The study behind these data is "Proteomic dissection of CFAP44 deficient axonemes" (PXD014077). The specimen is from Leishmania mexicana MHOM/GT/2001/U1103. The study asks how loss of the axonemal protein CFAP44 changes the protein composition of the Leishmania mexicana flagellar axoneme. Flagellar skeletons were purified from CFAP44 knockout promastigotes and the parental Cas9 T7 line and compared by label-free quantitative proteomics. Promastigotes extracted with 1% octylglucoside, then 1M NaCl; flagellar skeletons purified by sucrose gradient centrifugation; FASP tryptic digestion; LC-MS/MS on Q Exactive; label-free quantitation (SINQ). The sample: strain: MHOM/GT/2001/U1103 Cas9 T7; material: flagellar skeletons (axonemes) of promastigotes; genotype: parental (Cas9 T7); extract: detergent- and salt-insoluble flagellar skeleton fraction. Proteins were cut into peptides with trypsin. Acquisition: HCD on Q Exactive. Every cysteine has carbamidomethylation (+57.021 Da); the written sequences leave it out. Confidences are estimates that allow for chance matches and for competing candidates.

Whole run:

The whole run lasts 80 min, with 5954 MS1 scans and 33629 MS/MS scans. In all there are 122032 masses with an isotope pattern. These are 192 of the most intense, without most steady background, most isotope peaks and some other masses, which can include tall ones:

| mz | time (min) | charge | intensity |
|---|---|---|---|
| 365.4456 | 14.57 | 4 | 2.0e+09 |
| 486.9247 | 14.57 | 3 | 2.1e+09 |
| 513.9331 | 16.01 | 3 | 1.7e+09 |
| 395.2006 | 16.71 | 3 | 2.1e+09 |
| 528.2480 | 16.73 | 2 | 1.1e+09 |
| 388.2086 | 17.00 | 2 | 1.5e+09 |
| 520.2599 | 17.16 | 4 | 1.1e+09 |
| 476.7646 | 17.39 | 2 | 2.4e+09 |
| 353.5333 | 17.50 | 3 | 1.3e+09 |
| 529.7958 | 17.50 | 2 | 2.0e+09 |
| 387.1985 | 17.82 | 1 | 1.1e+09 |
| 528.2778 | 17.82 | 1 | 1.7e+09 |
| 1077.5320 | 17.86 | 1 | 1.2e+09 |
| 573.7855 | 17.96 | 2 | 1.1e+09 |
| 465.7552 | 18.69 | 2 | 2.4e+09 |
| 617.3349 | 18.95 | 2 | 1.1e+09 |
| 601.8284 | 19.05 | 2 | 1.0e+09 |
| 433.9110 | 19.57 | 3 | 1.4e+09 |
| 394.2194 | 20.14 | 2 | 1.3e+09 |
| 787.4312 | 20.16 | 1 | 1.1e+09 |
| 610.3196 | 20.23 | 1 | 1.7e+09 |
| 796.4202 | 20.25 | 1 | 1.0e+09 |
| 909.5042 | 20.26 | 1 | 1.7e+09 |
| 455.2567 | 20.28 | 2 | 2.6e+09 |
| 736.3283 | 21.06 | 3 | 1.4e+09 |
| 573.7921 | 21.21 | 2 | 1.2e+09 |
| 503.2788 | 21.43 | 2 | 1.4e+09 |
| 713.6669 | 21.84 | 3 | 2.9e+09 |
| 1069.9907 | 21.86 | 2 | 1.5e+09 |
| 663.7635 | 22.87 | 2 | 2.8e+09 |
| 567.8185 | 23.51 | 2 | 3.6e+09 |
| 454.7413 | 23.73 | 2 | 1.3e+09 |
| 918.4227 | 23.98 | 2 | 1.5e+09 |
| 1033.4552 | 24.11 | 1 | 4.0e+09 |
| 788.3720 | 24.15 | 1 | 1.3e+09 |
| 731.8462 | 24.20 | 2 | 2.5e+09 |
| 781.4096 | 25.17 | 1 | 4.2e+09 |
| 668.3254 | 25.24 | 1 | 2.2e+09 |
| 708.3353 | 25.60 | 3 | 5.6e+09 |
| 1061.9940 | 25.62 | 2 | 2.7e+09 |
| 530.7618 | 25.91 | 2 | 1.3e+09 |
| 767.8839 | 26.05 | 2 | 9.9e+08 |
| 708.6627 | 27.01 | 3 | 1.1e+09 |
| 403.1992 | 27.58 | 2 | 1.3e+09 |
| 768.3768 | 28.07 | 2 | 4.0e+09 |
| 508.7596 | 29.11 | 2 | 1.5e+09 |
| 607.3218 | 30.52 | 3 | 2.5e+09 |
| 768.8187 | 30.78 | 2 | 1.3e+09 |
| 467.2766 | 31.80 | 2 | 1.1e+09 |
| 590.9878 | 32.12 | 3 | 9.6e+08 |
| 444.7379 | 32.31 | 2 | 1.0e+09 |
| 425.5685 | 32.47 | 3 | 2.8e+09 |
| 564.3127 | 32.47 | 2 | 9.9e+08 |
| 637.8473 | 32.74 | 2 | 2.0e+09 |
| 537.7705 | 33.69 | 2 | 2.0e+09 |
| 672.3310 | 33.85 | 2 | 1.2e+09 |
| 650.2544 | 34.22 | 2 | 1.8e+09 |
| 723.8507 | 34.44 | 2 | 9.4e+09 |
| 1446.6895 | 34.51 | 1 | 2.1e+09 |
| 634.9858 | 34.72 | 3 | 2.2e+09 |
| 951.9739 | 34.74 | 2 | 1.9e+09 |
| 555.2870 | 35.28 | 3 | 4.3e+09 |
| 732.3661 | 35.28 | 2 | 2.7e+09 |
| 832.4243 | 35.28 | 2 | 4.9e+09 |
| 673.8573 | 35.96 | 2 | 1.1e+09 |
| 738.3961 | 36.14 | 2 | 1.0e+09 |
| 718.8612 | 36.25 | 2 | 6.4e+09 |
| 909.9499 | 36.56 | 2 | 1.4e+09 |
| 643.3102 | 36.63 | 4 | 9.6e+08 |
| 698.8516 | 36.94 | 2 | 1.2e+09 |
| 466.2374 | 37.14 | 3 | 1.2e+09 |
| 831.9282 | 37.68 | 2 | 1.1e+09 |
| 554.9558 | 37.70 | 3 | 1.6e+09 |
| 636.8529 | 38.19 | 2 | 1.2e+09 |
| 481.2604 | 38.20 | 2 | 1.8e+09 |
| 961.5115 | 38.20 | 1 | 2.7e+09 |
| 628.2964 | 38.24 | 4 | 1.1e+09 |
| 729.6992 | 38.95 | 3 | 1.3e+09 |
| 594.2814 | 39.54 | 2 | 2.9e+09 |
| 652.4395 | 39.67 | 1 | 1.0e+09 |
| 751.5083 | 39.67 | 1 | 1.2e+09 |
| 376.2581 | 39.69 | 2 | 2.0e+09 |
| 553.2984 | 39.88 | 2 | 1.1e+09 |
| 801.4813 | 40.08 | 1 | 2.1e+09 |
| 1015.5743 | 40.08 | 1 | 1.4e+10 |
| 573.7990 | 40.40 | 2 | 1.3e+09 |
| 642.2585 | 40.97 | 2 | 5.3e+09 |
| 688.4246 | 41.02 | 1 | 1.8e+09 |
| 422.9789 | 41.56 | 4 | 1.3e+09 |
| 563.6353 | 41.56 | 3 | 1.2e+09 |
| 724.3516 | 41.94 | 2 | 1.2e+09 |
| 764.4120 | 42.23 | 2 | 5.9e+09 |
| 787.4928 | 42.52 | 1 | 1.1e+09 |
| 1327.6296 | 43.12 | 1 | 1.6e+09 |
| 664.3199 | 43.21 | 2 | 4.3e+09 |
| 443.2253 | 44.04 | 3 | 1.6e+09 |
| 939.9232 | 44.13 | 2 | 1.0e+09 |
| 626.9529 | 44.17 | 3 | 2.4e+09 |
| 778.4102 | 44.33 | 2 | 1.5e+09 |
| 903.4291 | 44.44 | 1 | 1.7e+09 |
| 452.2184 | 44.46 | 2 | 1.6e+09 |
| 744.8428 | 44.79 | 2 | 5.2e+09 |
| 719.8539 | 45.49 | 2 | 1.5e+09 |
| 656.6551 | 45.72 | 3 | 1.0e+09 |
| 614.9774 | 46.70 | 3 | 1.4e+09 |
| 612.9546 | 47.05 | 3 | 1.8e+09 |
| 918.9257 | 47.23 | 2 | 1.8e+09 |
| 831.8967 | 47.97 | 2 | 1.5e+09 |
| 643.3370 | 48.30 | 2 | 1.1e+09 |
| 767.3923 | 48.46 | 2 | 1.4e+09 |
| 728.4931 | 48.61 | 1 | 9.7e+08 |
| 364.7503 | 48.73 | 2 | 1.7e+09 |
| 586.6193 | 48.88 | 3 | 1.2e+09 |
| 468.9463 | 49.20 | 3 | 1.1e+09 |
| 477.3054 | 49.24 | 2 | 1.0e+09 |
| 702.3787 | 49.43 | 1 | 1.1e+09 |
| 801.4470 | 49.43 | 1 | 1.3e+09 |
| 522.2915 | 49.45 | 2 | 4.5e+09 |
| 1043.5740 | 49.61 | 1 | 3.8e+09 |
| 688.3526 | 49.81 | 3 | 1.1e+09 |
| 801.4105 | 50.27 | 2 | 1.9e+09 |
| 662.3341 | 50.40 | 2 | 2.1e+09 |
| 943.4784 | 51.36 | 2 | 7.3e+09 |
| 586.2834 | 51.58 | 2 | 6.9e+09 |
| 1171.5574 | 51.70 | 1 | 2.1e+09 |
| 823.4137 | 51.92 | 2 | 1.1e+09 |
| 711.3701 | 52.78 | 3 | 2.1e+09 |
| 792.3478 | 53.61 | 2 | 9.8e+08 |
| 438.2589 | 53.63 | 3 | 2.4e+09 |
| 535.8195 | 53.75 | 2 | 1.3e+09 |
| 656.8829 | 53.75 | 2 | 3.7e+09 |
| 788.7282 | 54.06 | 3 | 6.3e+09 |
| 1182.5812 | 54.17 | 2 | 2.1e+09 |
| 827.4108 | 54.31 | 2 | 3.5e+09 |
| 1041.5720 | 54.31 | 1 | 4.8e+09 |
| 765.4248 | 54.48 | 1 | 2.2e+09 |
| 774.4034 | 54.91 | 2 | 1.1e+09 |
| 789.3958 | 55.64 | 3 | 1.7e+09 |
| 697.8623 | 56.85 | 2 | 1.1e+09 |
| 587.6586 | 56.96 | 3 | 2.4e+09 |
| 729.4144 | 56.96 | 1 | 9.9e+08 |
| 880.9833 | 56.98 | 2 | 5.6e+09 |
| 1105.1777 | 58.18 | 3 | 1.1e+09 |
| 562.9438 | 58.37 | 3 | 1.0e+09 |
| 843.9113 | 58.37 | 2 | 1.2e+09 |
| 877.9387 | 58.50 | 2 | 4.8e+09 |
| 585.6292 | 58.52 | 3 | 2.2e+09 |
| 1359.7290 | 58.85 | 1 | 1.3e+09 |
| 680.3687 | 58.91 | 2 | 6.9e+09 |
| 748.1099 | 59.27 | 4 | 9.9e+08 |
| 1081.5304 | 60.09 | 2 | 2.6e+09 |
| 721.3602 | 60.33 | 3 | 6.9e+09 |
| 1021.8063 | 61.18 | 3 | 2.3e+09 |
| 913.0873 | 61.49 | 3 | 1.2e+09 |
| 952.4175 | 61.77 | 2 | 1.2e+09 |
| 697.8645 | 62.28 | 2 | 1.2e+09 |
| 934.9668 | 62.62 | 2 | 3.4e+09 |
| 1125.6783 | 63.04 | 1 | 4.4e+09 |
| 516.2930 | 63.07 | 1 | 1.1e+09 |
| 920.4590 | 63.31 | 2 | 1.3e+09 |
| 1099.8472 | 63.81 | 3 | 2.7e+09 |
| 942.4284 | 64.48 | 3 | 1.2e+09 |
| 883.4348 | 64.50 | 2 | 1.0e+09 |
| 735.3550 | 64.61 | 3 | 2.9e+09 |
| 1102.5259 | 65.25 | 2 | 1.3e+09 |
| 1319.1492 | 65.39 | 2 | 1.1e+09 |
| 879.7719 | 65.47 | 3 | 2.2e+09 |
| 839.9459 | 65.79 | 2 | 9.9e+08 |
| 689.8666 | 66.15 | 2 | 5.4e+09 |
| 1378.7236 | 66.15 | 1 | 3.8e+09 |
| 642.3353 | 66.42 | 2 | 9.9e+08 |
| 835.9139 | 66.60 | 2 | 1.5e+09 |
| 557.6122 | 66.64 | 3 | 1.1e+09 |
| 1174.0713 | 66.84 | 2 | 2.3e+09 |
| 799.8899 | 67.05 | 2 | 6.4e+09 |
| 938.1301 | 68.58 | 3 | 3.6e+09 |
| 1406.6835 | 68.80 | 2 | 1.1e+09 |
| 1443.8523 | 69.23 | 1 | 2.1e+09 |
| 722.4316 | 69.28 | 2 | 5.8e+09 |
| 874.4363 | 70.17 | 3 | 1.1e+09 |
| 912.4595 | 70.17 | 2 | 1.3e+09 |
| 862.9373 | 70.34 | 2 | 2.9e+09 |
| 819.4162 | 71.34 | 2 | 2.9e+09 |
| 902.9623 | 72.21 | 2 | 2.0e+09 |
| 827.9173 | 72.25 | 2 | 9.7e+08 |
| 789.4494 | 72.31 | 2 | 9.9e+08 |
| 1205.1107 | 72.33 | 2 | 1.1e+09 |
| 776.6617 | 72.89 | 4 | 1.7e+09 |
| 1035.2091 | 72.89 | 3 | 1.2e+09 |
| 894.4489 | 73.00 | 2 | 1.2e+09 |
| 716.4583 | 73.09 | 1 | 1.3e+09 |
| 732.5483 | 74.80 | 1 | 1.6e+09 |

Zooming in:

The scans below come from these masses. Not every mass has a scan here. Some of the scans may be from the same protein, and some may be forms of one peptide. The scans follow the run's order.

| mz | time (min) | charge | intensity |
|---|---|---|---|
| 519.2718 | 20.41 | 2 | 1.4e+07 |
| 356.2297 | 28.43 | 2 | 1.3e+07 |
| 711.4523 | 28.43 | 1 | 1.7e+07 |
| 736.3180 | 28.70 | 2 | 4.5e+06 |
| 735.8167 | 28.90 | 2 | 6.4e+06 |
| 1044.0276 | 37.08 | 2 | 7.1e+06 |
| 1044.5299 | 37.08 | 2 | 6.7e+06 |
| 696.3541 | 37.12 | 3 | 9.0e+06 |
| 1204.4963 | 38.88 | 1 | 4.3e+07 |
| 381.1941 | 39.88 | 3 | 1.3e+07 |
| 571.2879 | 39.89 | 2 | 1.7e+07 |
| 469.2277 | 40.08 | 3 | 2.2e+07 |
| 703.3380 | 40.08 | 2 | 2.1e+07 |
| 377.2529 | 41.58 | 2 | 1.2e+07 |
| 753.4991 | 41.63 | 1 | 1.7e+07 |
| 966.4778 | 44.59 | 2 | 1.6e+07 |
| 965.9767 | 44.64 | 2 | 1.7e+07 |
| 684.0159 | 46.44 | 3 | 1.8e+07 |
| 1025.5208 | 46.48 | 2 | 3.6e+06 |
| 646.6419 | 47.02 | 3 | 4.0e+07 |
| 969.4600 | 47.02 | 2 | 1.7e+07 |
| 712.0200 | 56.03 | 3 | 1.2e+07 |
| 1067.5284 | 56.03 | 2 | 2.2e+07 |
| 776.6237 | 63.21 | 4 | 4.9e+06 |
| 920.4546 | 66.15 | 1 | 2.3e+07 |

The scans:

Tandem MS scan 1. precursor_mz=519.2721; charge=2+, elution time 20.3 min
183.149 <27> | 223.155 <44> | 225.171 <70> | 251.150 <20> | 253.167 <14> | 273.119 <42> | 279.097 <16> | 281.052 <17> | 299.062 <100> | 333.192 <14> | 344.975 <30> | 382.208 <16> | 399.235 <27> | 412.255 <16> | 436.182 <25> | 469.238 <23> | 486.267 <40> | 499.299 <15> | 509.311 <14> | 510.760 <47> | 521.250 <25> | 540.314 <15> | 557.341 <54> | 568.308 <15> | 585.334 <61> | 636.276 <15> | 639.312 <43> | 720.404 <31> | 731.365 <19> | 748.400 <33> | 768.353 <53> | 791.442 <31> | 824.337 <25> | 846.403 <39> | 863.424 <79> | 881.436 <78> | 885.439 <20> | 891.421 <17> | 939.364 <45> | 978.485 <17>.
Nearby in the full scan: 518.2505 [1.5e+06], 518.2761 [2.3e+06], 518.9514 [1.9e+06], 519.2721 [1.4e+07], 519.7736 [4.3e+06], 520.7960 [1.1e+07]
Explained peaks: b(2)-NH3 = 253.17, y(2)-NH3 = 273.12, int. YD = 279.10, b(3)-NH3 = 382.21, b(3) = 399.24, y(3)-NH3 = 436.18, b(4)-NH3 = 469.24, b(4) = 486.27, prec-NH3^2 = 510.76, a(5) = 557.34, b(5)-NH3 = 568.31, b(5) = 585.33, y(5) = 639.31, a(6) = 720.40, b(6)-NH3 = 731.37, b(6) = 748.40, y(6) = 768.35, b(7)-NH3 = 846.40, b(7) = 863.42, y(7) = 881.44
Interpretation: RIESVYDR
Probability correct: 99%

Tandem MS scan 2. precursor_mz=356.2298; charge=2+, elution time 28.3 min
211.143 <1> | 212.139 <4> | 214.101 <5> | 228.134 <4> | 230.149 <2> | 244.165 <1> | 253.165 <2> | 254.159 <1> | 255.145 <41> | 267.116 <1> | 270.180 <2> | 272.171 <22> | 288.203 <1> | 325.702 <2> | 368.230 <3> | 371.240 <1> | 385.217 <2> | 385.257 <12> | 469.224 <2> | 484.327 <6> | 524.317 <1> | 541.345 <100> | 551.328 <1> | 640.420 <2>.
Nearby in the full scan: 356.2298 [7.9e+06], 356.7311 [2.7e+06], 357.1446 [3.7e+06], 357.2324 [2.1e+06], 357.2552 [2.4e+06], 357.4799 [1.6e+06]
Explained peaks: int. IP = 211.14, b(3) = 228.13, y(2)-H2O = 254.16, y(2)-NH3 = 255.15, int. GVI = 270.18, y(2) = 272.17, y(3)-NH3 = 368.23, y(3) = 385.26, y(4) = 484.33, y(5)-NH3 = 524.32, y(5) = 541.35, y(6) = 640.42
Interpretation: AVGVIPR
Probability correct: 99%

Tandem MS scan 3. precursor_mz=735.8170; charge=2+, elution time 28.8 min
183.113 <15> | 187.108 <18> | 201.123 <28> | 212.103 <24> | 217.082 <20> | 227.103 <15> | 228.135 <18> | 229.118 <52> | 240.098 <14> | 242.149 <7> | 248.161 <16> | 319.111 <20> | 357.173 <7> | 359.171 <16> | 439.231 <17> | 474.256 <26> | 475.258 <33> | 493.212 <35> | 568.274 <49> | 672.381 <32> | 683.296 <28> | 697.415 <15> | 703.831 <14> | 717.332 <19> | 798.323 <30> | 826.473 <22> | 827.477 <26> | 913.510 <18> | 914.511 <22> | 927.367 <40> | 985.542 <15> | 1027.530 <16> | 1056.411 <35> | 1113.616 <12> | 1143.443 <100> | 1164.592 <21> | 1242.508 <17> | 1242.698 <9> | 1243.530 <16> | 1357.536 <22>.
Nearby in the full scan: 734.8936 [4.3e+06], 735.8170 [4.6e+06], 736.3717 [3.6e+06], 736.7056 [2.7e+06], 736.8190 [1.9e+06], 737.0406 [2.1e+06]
Explained peaks: int. VS = 187.11, a(2) = 201.12, int. SE = 217.08, b(2) = 229.12, y(3) = 439.23, y(4) = 568.27, y(5) = 683.30, y(6) = 798.32, y(7) = 927.37, y(8) = 1056.41, y(9) = 1143.44, y(10) = 1242.51, y(11) = 1357.54
Interpretation: IDVSEEDDETYR
Probability correct: 99%

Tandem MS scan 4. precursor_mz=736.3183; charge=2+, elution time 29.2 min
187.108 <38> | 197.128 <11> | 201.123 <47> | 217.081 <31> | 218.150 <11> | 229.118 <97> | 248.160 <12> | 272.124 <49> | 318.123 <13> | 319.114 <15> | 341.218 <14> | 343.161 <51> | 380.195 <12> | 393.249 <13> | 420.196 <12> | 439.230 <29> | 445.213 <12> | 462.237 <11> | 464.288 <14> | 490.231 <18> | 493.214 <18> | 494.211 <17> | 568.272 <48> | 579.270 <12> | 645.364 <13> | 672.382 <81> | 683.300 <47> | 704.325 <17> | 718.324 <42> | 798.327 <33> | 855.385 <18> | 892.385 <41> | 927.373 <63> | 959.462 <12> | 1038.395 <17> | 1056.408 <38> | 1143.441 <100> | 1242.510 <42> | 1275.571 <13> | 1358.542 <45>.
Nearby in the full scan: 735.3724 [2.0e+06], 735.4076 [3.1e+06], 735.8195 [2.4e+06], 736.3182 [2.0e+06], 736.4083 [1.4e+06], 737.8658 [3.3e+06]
Explained peaks: int. VS = 187.11, a(2) = 201.12, int. SE = 217.08, b(2) = 229.12, y(3) = 439.23, y(4) = 568.27, y(5) = 683.30, y(6) = 798.33, y(7) = 927.37, y(8)-H2O = 1038.40, y(8) = 1056.41, y(9) = 1143.44, y(10) = 1242.51
Interpretation: IDVSEEDDETYR at M+1
Probability correct: 99%

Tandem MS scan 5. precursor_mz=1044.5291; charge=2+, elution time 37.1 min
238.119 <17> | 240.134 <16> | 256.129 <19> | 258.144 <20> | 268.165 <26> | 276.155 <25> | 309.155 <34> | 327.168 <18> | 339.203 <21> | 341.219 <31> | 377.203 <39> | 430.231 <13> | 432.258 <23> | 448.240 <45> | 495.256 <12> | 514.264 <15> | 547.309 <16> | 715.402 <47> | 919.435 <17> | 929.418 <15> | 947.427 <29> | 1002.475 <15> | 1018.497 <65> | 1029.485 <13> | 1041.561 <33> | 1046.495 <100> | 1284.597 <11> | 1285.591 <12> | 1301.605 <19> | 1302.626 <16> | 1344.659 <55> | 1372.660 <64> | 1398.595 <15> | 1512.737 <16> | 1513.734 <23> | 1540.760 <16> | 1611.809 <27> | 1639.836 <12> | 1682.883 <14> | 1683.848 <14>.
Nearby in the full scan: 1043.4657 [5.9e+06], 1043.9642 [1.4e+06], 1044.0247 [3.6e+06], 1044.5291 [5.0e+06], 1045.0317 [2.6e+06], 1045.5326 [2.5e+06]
Explained peaks: int. PAS-H2O = 238.12, int. APA = 240.13, int. PAS = 256.13, y(2)-H2O = 258.14, int. VPA = 268.17, y(2) = 276.16, int. PASA = 327.17, int. APAV = 339.20, y(3) = 377.20, y(4)-H2O = 430.23, y(4) = 448.24, int. PASAPA = 495.26, b(4) = 514.26, y(5) = 547.31, y(7) = 715.40, a(8) = 919.44, b(8)-H2O = 929.42, b(8) = 947.43, a(9) = 1018.50, y(11) = 1041.56, b(9) = 1046.50, b(12)-NH3 = 1284.60, b(12)-NH3+i = 1285.59, b(12) = 1301.61, a(13) = 1344.66, b(13) = 1372.66, b(15) = 1540.76, a(16) = 1611.81, b(16) = 1639.84
Interpretation: RDLEMSNTVPASAPAVATEK at M+1
Probability correct: 90%

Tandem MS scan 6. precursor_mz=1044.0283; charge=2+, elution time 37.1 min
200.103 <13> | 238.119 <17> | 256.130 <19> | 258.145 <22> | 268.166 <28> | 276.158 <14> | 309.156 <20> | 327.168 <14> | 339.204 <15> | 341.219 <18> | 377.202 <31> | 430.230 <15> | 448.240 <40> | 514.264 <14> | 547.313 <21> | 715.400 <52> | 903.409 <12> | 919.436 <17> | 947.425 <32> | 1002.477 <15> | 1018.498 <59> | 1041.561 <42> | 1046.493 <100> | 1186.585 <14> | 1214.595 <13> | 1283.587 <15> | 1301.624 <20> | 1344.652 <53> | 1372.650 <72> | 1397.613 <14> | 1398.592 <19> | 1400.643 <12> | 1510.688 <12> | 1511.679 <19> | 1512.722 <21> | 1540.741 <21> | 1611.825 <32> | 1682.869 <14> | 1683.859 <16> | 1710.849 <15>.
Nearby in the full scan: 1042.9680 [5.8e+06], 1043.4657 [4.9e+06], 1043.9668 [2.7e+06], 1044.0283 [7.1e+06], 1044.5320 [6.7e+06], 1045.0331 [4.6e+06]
Explained peaks: int. PAS-H2O = 238.12, int. PAS = 256.13, y(2)-H2O = 258.15, int. VPA = 268.17, y(2) = 276.16, int. PASA = 327.17, int. APAV = 339.20, y(3) = 377.20, y(4)-H2O = 430.23, y(4) = 448.24, b(4) = 514.26, y(5) = 547.31, y(7) = 715.40, a(8) = 919.44, b(8) = 947.43, a(9) = 1018.50, y(11) = 1041.56, b(9) = 1046.49, a(11) = 1186.59, b(11) = 1214.60, b(12)-H2O = 1283.59, b(12) = 1301.62, a(13) = 1344.65, b(13) = 1372.65, b(15) = 1540.74, b(17) = 1710.85
Interpretation: RDLEMSNTVPASAPAVATEK
Probability correct: 99%

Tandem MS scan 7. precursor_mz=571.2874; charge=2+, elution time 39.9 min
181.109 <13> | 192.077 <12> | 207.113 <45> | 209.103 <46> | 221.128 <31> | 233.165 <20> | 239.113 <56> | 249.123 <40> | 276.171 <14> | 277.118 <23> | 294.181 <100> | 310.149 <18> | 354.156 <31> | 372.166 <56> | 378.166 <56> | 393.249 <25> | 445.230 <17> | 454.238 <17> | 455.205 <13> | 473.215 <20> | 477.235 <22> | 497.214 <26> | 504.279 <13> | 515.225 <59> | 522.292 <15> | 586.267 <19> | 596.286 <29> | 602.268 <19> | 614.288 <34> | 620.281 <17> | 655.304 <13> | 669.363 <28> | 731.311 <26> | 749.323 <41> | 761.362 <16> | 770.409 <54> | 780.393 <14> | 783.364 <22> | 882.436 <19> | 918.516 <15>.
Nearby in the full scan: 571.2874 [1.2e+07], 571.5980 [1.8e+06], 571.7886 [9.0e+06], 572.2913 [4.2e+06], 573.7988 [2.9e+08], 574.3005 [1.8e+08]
Explained peaks: int. AH-CO = 181.11, a(2) = 207.11, int. AH = 209.10, int. TF-CO = 221.13, int. HT = 239.11, int. TF = 249.12, y(2)-H2O = 276.17, int. FE = 277.12, y(2) = 294.18, int. AHT = 310.15, b(3)-H2O = 354.16, b(3) = 372.17, int. TFE = 378.17, y(3) = 393.25, y(7)-H2O^2 = 445.23, y(7)^2 = 454.24, b(4)-H2O = 455.21, b(4) = 473.22, int. TFEV = 477.24, y(4)-H2O = 504.28, int. HTFE = 515.23, y(4) = 522.29, b(5)-H2O = 602.27, b(5) = 620.28, y(5) = 669.36, b(6)-H2O = 731.31, b(6) = 749.32, y(6) = 770.41
Interpretation: YAHTFEVFK
Probability correct: 99%

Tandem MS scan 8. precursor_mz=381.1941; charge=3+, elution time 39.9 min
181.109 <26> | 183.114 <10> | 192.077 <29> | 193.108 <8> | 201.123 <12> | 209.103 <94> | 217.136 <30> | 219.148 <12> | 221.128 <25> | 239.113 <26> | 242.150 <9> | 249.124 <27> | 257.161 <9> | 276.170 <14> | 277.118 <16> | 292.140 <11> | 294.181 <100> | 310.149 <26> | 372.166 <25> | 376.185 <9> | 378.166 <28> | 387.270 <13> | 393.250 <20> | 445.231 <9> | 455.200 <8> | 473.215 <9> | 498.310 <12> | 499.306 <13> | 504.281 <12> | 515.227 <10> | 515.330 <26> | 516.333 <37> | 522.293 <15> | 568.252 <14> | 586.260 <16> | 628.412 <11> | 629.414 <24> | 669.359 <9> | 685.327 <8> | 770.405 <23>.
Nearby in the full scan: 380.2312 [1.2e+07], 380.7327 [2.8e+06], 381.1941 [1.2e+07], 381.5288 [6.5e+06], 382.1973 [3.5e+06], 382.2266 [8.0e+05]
The same neutral mass as scan 7, at another charge and at about the same time. Recurring here: scan 7's b(3), b(4), y(2), y(3), y(4), y(5) and y(6).
Explained peaks: y(2)-H2O = 276.17, int. AHT-H2O = 292.14, y(2) = 294.18, int. AHT = 310.15, b(3) = 372.17, int. FEV = 376.19, int. TFE = 378.17, y(3) = 393.25, y(7)-H2O^2 = 445.23, b(4)-H2O = 455.20, b(4) = 473.22, y(4)-H2O = 504.28, int. HTFE = 515.23, y(4) = 522.29, y(5) = 669.36, y(6) = 770.41
Interpretation: YAHTFEVFK
Probability correct: 99%

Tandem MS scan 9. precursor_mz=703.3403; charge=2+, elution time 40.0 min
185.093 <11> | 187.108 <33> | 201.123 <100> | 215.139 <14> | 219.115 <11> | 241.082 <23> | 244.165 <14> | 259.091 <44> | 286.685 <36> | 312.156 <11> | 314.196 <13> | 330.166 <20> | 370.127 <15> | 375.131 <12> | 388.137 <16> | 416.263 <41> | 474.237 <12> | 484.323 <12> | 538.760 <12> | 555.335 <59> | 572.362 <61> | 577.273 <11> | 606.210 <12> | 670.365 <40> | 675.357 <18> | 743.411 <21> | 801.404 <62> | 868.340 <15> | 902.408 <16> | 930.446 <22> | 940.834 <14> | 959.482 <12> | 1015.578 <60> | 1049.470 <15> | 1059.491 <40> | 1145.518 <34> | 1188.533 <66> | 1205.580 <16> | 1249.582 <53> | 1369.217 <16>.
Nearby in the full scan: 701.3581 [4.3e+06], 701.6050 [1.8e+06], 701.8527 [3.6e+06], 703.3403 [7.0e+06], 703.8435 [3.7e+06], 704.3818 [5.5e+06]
Explained peaks: b(2) = 201.12, int. EE-H2O = 241.08, int. EE = 259.09, b(3)-H2O = 312.16, y(2)-NH3 = 314.20, b(3) = 330.17, int. EEE-H2O = 370.13, int. MDQ = 375.13, int. EEE = 388.14, y(7)^2 = 474.24, y(8)^2 = 538.76, y(4)-NH3 = 555.34, y(4) = 572.36, y(5)-NH3 = 670.37, y(6)-NH3 = 801.40, y(7)-NH3 = 930.45, y(8)-NH3 = 1059.49, y(9)-NH3 = 1188.53
Interpretation: SIEEEMDQLRR
Probability correct: 90%

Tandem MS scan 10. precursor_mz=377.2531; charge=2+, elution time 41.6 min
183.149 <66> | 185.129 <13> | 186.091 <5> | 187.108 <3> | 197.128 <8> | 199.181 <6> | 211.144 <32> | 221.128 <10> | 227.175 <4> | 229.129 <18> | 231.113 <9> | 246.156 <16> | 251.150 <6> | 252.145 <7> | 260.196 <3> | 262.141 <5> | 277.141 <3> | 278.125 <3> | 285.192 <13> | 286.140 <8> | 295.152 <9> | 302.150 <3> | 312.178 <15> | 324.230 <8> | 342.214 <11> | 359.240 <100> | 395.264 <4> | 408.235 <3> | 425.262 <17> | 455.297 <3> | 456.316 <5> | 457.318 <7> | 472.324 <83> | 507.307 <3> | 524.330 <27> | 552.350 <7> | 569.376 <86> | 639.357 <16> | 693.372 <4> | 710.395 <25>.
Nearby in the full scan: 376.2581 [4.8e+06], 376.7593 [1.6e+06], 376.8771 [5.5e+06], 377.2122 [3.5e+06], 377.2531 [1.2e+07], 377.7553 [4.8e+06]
Explained peaks: int. LP-CO = 183.15, b(2) = 185.13, int. II-CO = 199.18, int. LP = 211.14, int. II = 227.18, y(2)-NH3 = 229.13, y(2) = 246.16, y(5)^2 = 285.19, int. LPI = 324.23, y(3)-NH3 = 342.21, y(3) = 359.24, b(4) = 395.26, y(4)-NH3 = 455.30, y(4) = 472.32, y(5)-NH3 = 552.35, y(5) = 569.38
Interpretation: ALPIIAR
Probability correct: 98%
Probable second peptide in the scan: FTAVADVLHR [z=3] - y(2) = 312.18, y(3) = 425.26, y(4) = 524.33, y(5) = 639.36, y(6) = 710.40

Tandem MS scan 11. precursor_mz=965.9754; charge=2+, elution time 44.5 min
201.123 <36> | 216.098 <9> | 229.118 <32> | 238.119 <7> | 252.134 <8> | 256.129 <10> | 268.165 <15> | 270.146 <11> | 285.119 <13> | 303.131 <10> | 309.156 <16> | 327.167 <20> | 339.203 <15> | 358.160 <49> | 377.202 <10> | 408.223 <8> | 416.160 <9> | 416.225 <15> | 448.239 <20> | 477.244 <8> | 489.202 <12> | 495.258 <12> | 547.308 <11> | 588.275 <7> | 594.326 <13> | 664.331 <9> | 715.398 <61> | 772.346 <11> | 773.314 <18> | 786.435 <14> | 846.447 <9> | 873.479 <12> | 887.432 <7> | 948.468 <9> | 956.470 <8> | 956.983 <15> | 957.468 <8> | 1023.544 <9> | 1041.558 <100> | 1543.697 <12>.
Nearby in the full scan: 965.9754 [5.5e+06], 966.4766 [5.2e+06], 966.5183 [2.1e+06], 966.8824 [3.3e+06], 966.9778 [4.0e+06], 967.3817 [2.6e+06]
Relative to scan 6, the neutral mass is about 156.11 Da lighter. The peaks in common include that scan's y(3), y(4), y(5), y(7) and y(11). Moved by the same mass: that scan's b(4) to 358.16 (b(3) here).
Explained peaks: a(2) = 201.12, int. NT = 216.10, b(2) = 229.12, int. PAS-H2O = 238.12, int. PAS = 256.13, int. VPA = 268.17, int. SNT-H2O = 285.12, int. SNT = 303.13, int. PASA = 327.17, int. APAV = 339.20, b(3) = 358.16, y(3) = 377.20, y(4) = 448.24, b(4) = 489.20, int. PASAPA = 495.26, y(5) = 547.31, y(7) = 715.40, b(7)-H2O = 773.31, y(8) = 786.44, prec-NH3^2 = 957.47, y(11)-H2O = 1023.54, y(11) = 1041.56
Interpretation: DLEMSNTVPASAPAVATEK
Probability correct: 99%

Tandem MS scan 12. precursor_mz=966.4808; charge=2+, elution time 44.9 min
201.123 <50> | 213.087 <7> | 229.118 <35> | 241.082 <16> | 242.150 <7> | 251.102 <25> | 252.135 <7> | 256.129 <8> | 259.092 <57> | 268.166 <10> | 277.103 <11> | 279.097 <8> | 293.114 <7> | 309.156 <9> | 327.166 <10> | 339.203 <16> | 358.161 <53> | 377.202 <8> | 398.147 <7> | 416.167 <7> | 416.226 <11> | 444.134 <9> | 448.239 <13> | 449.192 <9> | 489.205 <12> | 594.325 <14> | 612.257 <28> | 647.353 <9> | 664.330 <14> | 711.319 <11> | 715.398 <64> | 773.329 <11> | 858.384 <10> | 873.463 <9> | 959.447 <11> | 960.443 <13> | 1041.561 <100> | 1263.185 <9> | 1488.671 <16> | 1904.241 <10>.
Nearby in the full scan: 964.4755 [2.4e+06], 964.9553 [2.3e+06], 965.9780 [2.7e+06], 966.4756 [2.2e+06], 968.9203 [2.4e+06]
Explained peaks: a(2) = 201.12, b(2) = 229.12, int. AVA = 242.15, int. PAS = 256.13, int. VPA = 268.17, int. PASA = 327.17, int. APAV = 339.20, b(3) = 358.16, y(3) = 377.20, y(4) = 448.24, b(4) = 489.21, y(7) = 715.40, y(9) = 873.46, y(11) = 1041.56
Interpretation: DLEMSNTVPASAPAVATEK at M+1
Probability correct: 90%

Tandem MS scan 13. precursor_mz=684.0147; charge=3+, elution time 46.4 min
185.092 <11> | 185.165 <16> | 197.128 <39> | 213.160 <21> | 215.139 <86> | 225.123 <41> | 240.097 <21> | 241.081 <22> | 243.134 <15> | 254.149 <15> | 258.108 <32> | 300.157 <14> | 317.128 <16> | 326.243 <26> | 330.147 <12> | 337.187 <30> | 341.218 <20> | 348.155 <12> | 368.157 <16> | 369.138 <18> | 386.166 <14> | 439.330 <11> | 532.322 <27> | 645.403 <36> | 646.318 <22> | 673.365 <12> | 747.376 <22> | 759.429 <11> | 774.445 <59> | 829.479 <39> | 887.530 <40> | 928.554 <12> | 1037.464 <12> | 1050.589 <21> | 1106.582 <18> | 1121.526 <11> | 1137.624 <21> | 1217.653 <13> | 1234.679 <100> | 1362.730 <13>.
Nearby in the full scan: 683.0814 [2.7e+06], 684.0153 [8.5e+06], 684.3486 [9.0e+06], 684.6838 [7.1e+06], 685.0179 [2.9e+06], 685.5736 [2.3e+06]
Explained peaks: int. PS = 185.09, a(2) = 215.14, b(2)-H2O = 225.12, int. QE-H2O = 240.10, b(2) = 243.13, int. QE = 258.11, b(3) = 300.16, int. GMQ = 317.13, int. PSY = 348.16, int. QEQ-H2O = 368.16, int. QEQ = 386.17, y(4) = 532.32, y(5) = 645.40, y(11)-NH3^2 = 673.37, y(6) = 774.45, y(7) = 887.53, y(8) = 1050.59, y(9) = 1137.62, y(10)-NH3 = 1217.65, y(10) = 1234.68, y(11) = 1362.73
Interpretation: ELGMQEQPSYIELTQRK
Probability correct: 99%

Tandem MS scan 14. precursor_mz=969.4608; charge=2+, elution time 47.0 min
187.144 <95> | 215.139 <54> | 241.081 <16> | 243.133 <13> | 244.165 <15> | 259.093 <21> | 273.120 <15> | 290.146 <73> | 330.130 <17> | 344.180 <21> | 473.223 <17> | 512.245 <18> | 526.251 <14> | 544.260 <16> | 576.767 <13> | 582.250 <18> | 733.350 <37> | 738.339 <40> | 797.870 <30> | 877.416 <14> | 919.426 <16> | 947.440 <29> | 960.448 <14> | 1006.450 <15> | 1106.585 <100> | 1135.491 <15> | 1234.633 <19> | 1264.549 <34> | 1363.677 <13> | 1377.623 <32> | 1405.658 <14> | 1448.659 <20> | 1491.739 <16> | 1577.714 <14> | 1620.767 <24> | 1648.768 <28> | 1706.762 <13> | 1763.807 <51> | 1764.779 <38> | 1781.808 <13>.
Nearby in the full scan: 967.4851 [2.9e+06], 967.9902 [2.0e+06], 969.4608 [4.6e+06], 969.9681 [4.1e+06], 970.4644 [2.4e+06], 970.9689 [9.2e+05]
Explained peaks: a(2) = 187.14, b(2) = 215.14, int. EE-H2O = 241.08, int. LE = 243.13, int. EE = 259.09, y(2)-NH3 = 273.12, y(2) = 290.15, int. EEA = 330.13, b(3) = 344.18, b(4) = 473.22, y(8)^2 = 512.25, b(5)-H2O = 526.25, b(5) = 544.26, y(9)^2 = 576.77, y(4) = 582.25, y(12)^2 = 733.35, y(6) = 738.34, y(13)^2 = 797.87, y(7)-NH3 = 877.42, prec-H2O^2 = 960.45, y(8)-NH3 = 1006.45, y(9)-NH3 = 1135.49, y(10)-NH3 = 1264.55, y(11)-NH3 = 1377.62, y(12)-NH3 = 1448.66, y(13)-NH3 = 1577.71, a(14) = 1620.77, b(14) = 1648.77, y(14)-NH3 = 1706.76, b(15) = 1763.81
Interpretation: TLEEALEEERGVYEDR
Probability correct: 90%

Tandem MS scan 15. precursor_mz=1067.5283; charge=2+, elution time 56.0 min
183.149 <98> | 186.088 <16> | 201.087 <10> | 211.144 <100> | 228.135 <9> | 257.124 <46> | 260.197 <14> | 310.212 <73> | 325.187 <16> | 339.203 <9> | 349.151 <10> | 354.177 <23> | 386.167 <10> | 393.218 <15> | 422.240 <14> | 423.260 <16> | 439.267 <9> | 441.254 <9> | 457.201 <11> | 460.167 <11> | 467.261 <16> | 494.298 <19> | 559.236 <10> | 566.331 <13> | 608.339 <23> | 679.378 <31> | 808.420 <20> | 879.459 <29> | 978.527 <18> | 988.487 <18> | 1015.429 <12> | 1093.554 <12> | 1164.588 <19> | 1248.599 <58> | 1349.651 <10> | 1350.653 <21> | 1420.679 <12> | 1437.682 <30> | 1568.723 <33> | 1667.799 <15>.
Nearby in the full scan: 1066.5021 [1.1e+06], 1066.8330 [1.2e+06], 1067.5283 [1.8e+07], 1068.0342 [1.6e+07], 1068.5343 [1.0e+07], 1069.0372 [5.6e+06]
Explained peaks: int. PI-CO = 183.15, int. GQ = 186.09, int. EA = 201.09, int. PI = 211.14, b(3) = 257.12, y(2) = 260.20, int. PIV = 310.21, int. QPI = 339.20, int. NAY = 349.15, b(4) = 354.18, int. AEAN = 386.17, y(3) = 423.26, a(5) = 439.27, int. PIVM = 441.25, b(5) = 467.26, y(4) = 494.30, b(6) = 566.33, y(5) = 608.34, y(6) = 679.38, y(7) = 808.42, y(8) = 879.46, y(9) = 978.53, y(10) = 1093.55, y(11) = 1164.59, y(13) = 1350.65, y(14) = 1437.68, y(15) = 1568.72, y(16) = 1667.80
Interpretation: AGQPIVMSGEADVAEANAYIK
Probability correct: 99%

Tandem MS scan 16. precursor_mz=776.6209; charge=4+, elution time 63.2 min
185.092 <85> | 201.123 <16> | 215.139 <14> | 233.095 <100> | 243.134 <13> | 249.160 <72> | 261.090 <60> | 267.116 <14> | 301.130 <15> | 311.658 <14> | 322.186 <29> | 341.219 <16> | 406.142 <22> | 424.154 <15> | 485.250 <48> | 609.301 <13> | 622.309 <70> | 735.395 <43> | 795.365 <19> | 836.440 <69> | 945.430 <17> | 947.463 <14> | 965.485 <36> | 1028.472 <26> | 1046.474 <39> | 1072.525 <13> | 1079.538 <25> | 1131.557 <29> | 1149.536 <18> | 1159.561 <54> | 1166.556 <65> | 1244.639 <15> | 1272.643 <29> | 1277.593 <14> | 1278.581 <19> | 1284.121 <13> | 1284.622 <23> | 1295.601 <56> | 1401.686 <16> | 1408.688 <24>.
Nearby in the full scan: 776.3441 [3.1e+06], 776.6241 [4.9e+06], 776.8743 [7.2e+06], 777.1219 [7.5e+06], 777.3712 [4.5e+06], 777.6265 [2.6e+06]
Explained peaks: int. IS = 201.12, int. TL = 215.14, a(2) = 233.10, int. LE = 243.13, b(2) = 261.09, int. HY = 301.13, y(4)^2 = 311.66, y(2) = 322.19, b(3)-H2O = 406.14, b(3) = 424.15, y(3) = 485.25, y(4) = 622.31, y(5) = 735.40, y(6) = 836.44, y(7)-H2O = 947.46, y(7) = 965.49, y(8) = 1079.54, y(9)-NH3 = 1149.54, y(9) = 1166.56, y(10)-H2O = 1277.59, y(10)-NH3 = 1278.58, y(21)^2 = 1284.12, y(21)^2+i = 1284.62, y(10) = 1295.60, y(11) = 1408.69
Interpretation: EMYISDSQLREETLLESNETLHYFR
Probability correct: 99%

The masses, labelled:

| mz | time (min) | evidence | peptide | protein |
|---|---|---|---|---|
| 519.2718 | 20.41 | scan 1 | RIESVYDR | Dynein heavy chain (E9B0B0) |
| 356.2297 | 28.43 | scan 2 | AVGVIPR | Dynein heavy chain (E9B0B0) |
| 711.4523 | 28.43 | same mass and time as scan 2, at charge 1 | AVGVIPR | Dynein heavy chain (E9B0B0) |
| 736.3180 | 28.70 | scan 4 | IDVSEEDDETYR at M+1 | Dynein heavy chain (E9B0B0) |
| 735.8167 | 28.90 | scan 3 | IDVSEEDDETYR | Dynein heavy chain (E9B0B0) |
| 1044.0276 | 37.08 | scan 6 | RDLEMSNTVPASAPAVATEK | Dynein heavy chain (E9B0B0) |
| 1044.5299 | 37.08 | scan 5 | RDLEMSNTVPASAPAVATEK at M+1 | Dynein heavy chain (E9B0B0) |
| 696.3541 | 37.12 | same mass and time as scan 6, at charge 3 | RDLEMSNTVPASAPAVATEK | Dynein heavy chain (E9B0B0) |
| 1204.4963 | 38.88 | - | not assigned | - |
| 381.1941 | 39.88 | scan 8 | YAHTFEVFK | Dynein heavy chain (E9B0B0) |
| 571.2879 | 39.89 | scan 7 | YAHTFEVFK | Dynein heavy chain (E9B0B0) |
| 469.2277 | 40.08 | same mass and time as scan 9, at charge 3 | SIEEEMDQLRR | Dynein heavy chain (E9B0B0) |
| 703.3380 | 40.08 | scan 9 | SIEEEMDQLRR | Dynein heavy chain (E9B0B0) |
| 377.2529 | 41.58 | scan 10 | ALPIIAR | Dynein heavy chain (E9B0B0) |
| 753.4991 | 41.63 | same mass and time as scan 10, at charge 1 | ALPIIAR | Dynein heavy chain (E9B0B0) |
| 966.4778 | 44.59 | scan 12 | DLEMSNTVPASAPAVATEK at M+1 | Dynein heavy chain (E9B0B0) |
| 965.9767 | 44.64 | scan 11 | DLEMSNTVPASAPAVATEK | Dynein heavy chain (E9B0B0) |
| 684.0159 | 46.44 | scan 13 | ELGMQEQPSYIELTQRK | Dynein heavy chain (E9B0B0) |
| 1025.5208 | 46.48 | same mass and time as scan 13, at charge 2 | ELGMQEQPSYIELTQRK | Dynein heavy chain (E9B0B0) |
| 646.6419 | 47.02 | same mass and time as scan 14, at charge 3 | TLEEALEEERGVYEDR | - |
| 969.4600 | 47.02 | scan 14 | TLEEALEEERGVYEDR | - |
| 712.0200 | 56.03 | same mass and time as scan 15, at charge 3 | AGQPIVMSGEADVAEANAYIK | Dynein heavy chain (E9B0B0) |
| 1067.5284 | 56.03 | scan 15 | AGQPIVMSGEADVAEANAYIK | Dynein heavy chain (E9B0B0) |
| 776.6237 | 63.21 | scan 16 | EMYISDSQLREETLLESNETLHYFR | Dynein heavy chain (E9B0B0) |
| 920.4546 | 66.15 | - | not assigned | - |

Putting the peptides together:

- Scans 1, 2, 3, 4, 5, 6, 7, 8, 9, 10, 11, 12, 13, 15 and 16: 11 peptides of Dynein heavy chain (LMXM_28_2880, E9B0B0). These scans cover residues 433-449, 483-502, 559-565, 625-658, 709-715, 778-789 and 820-859 of its 4230 residues.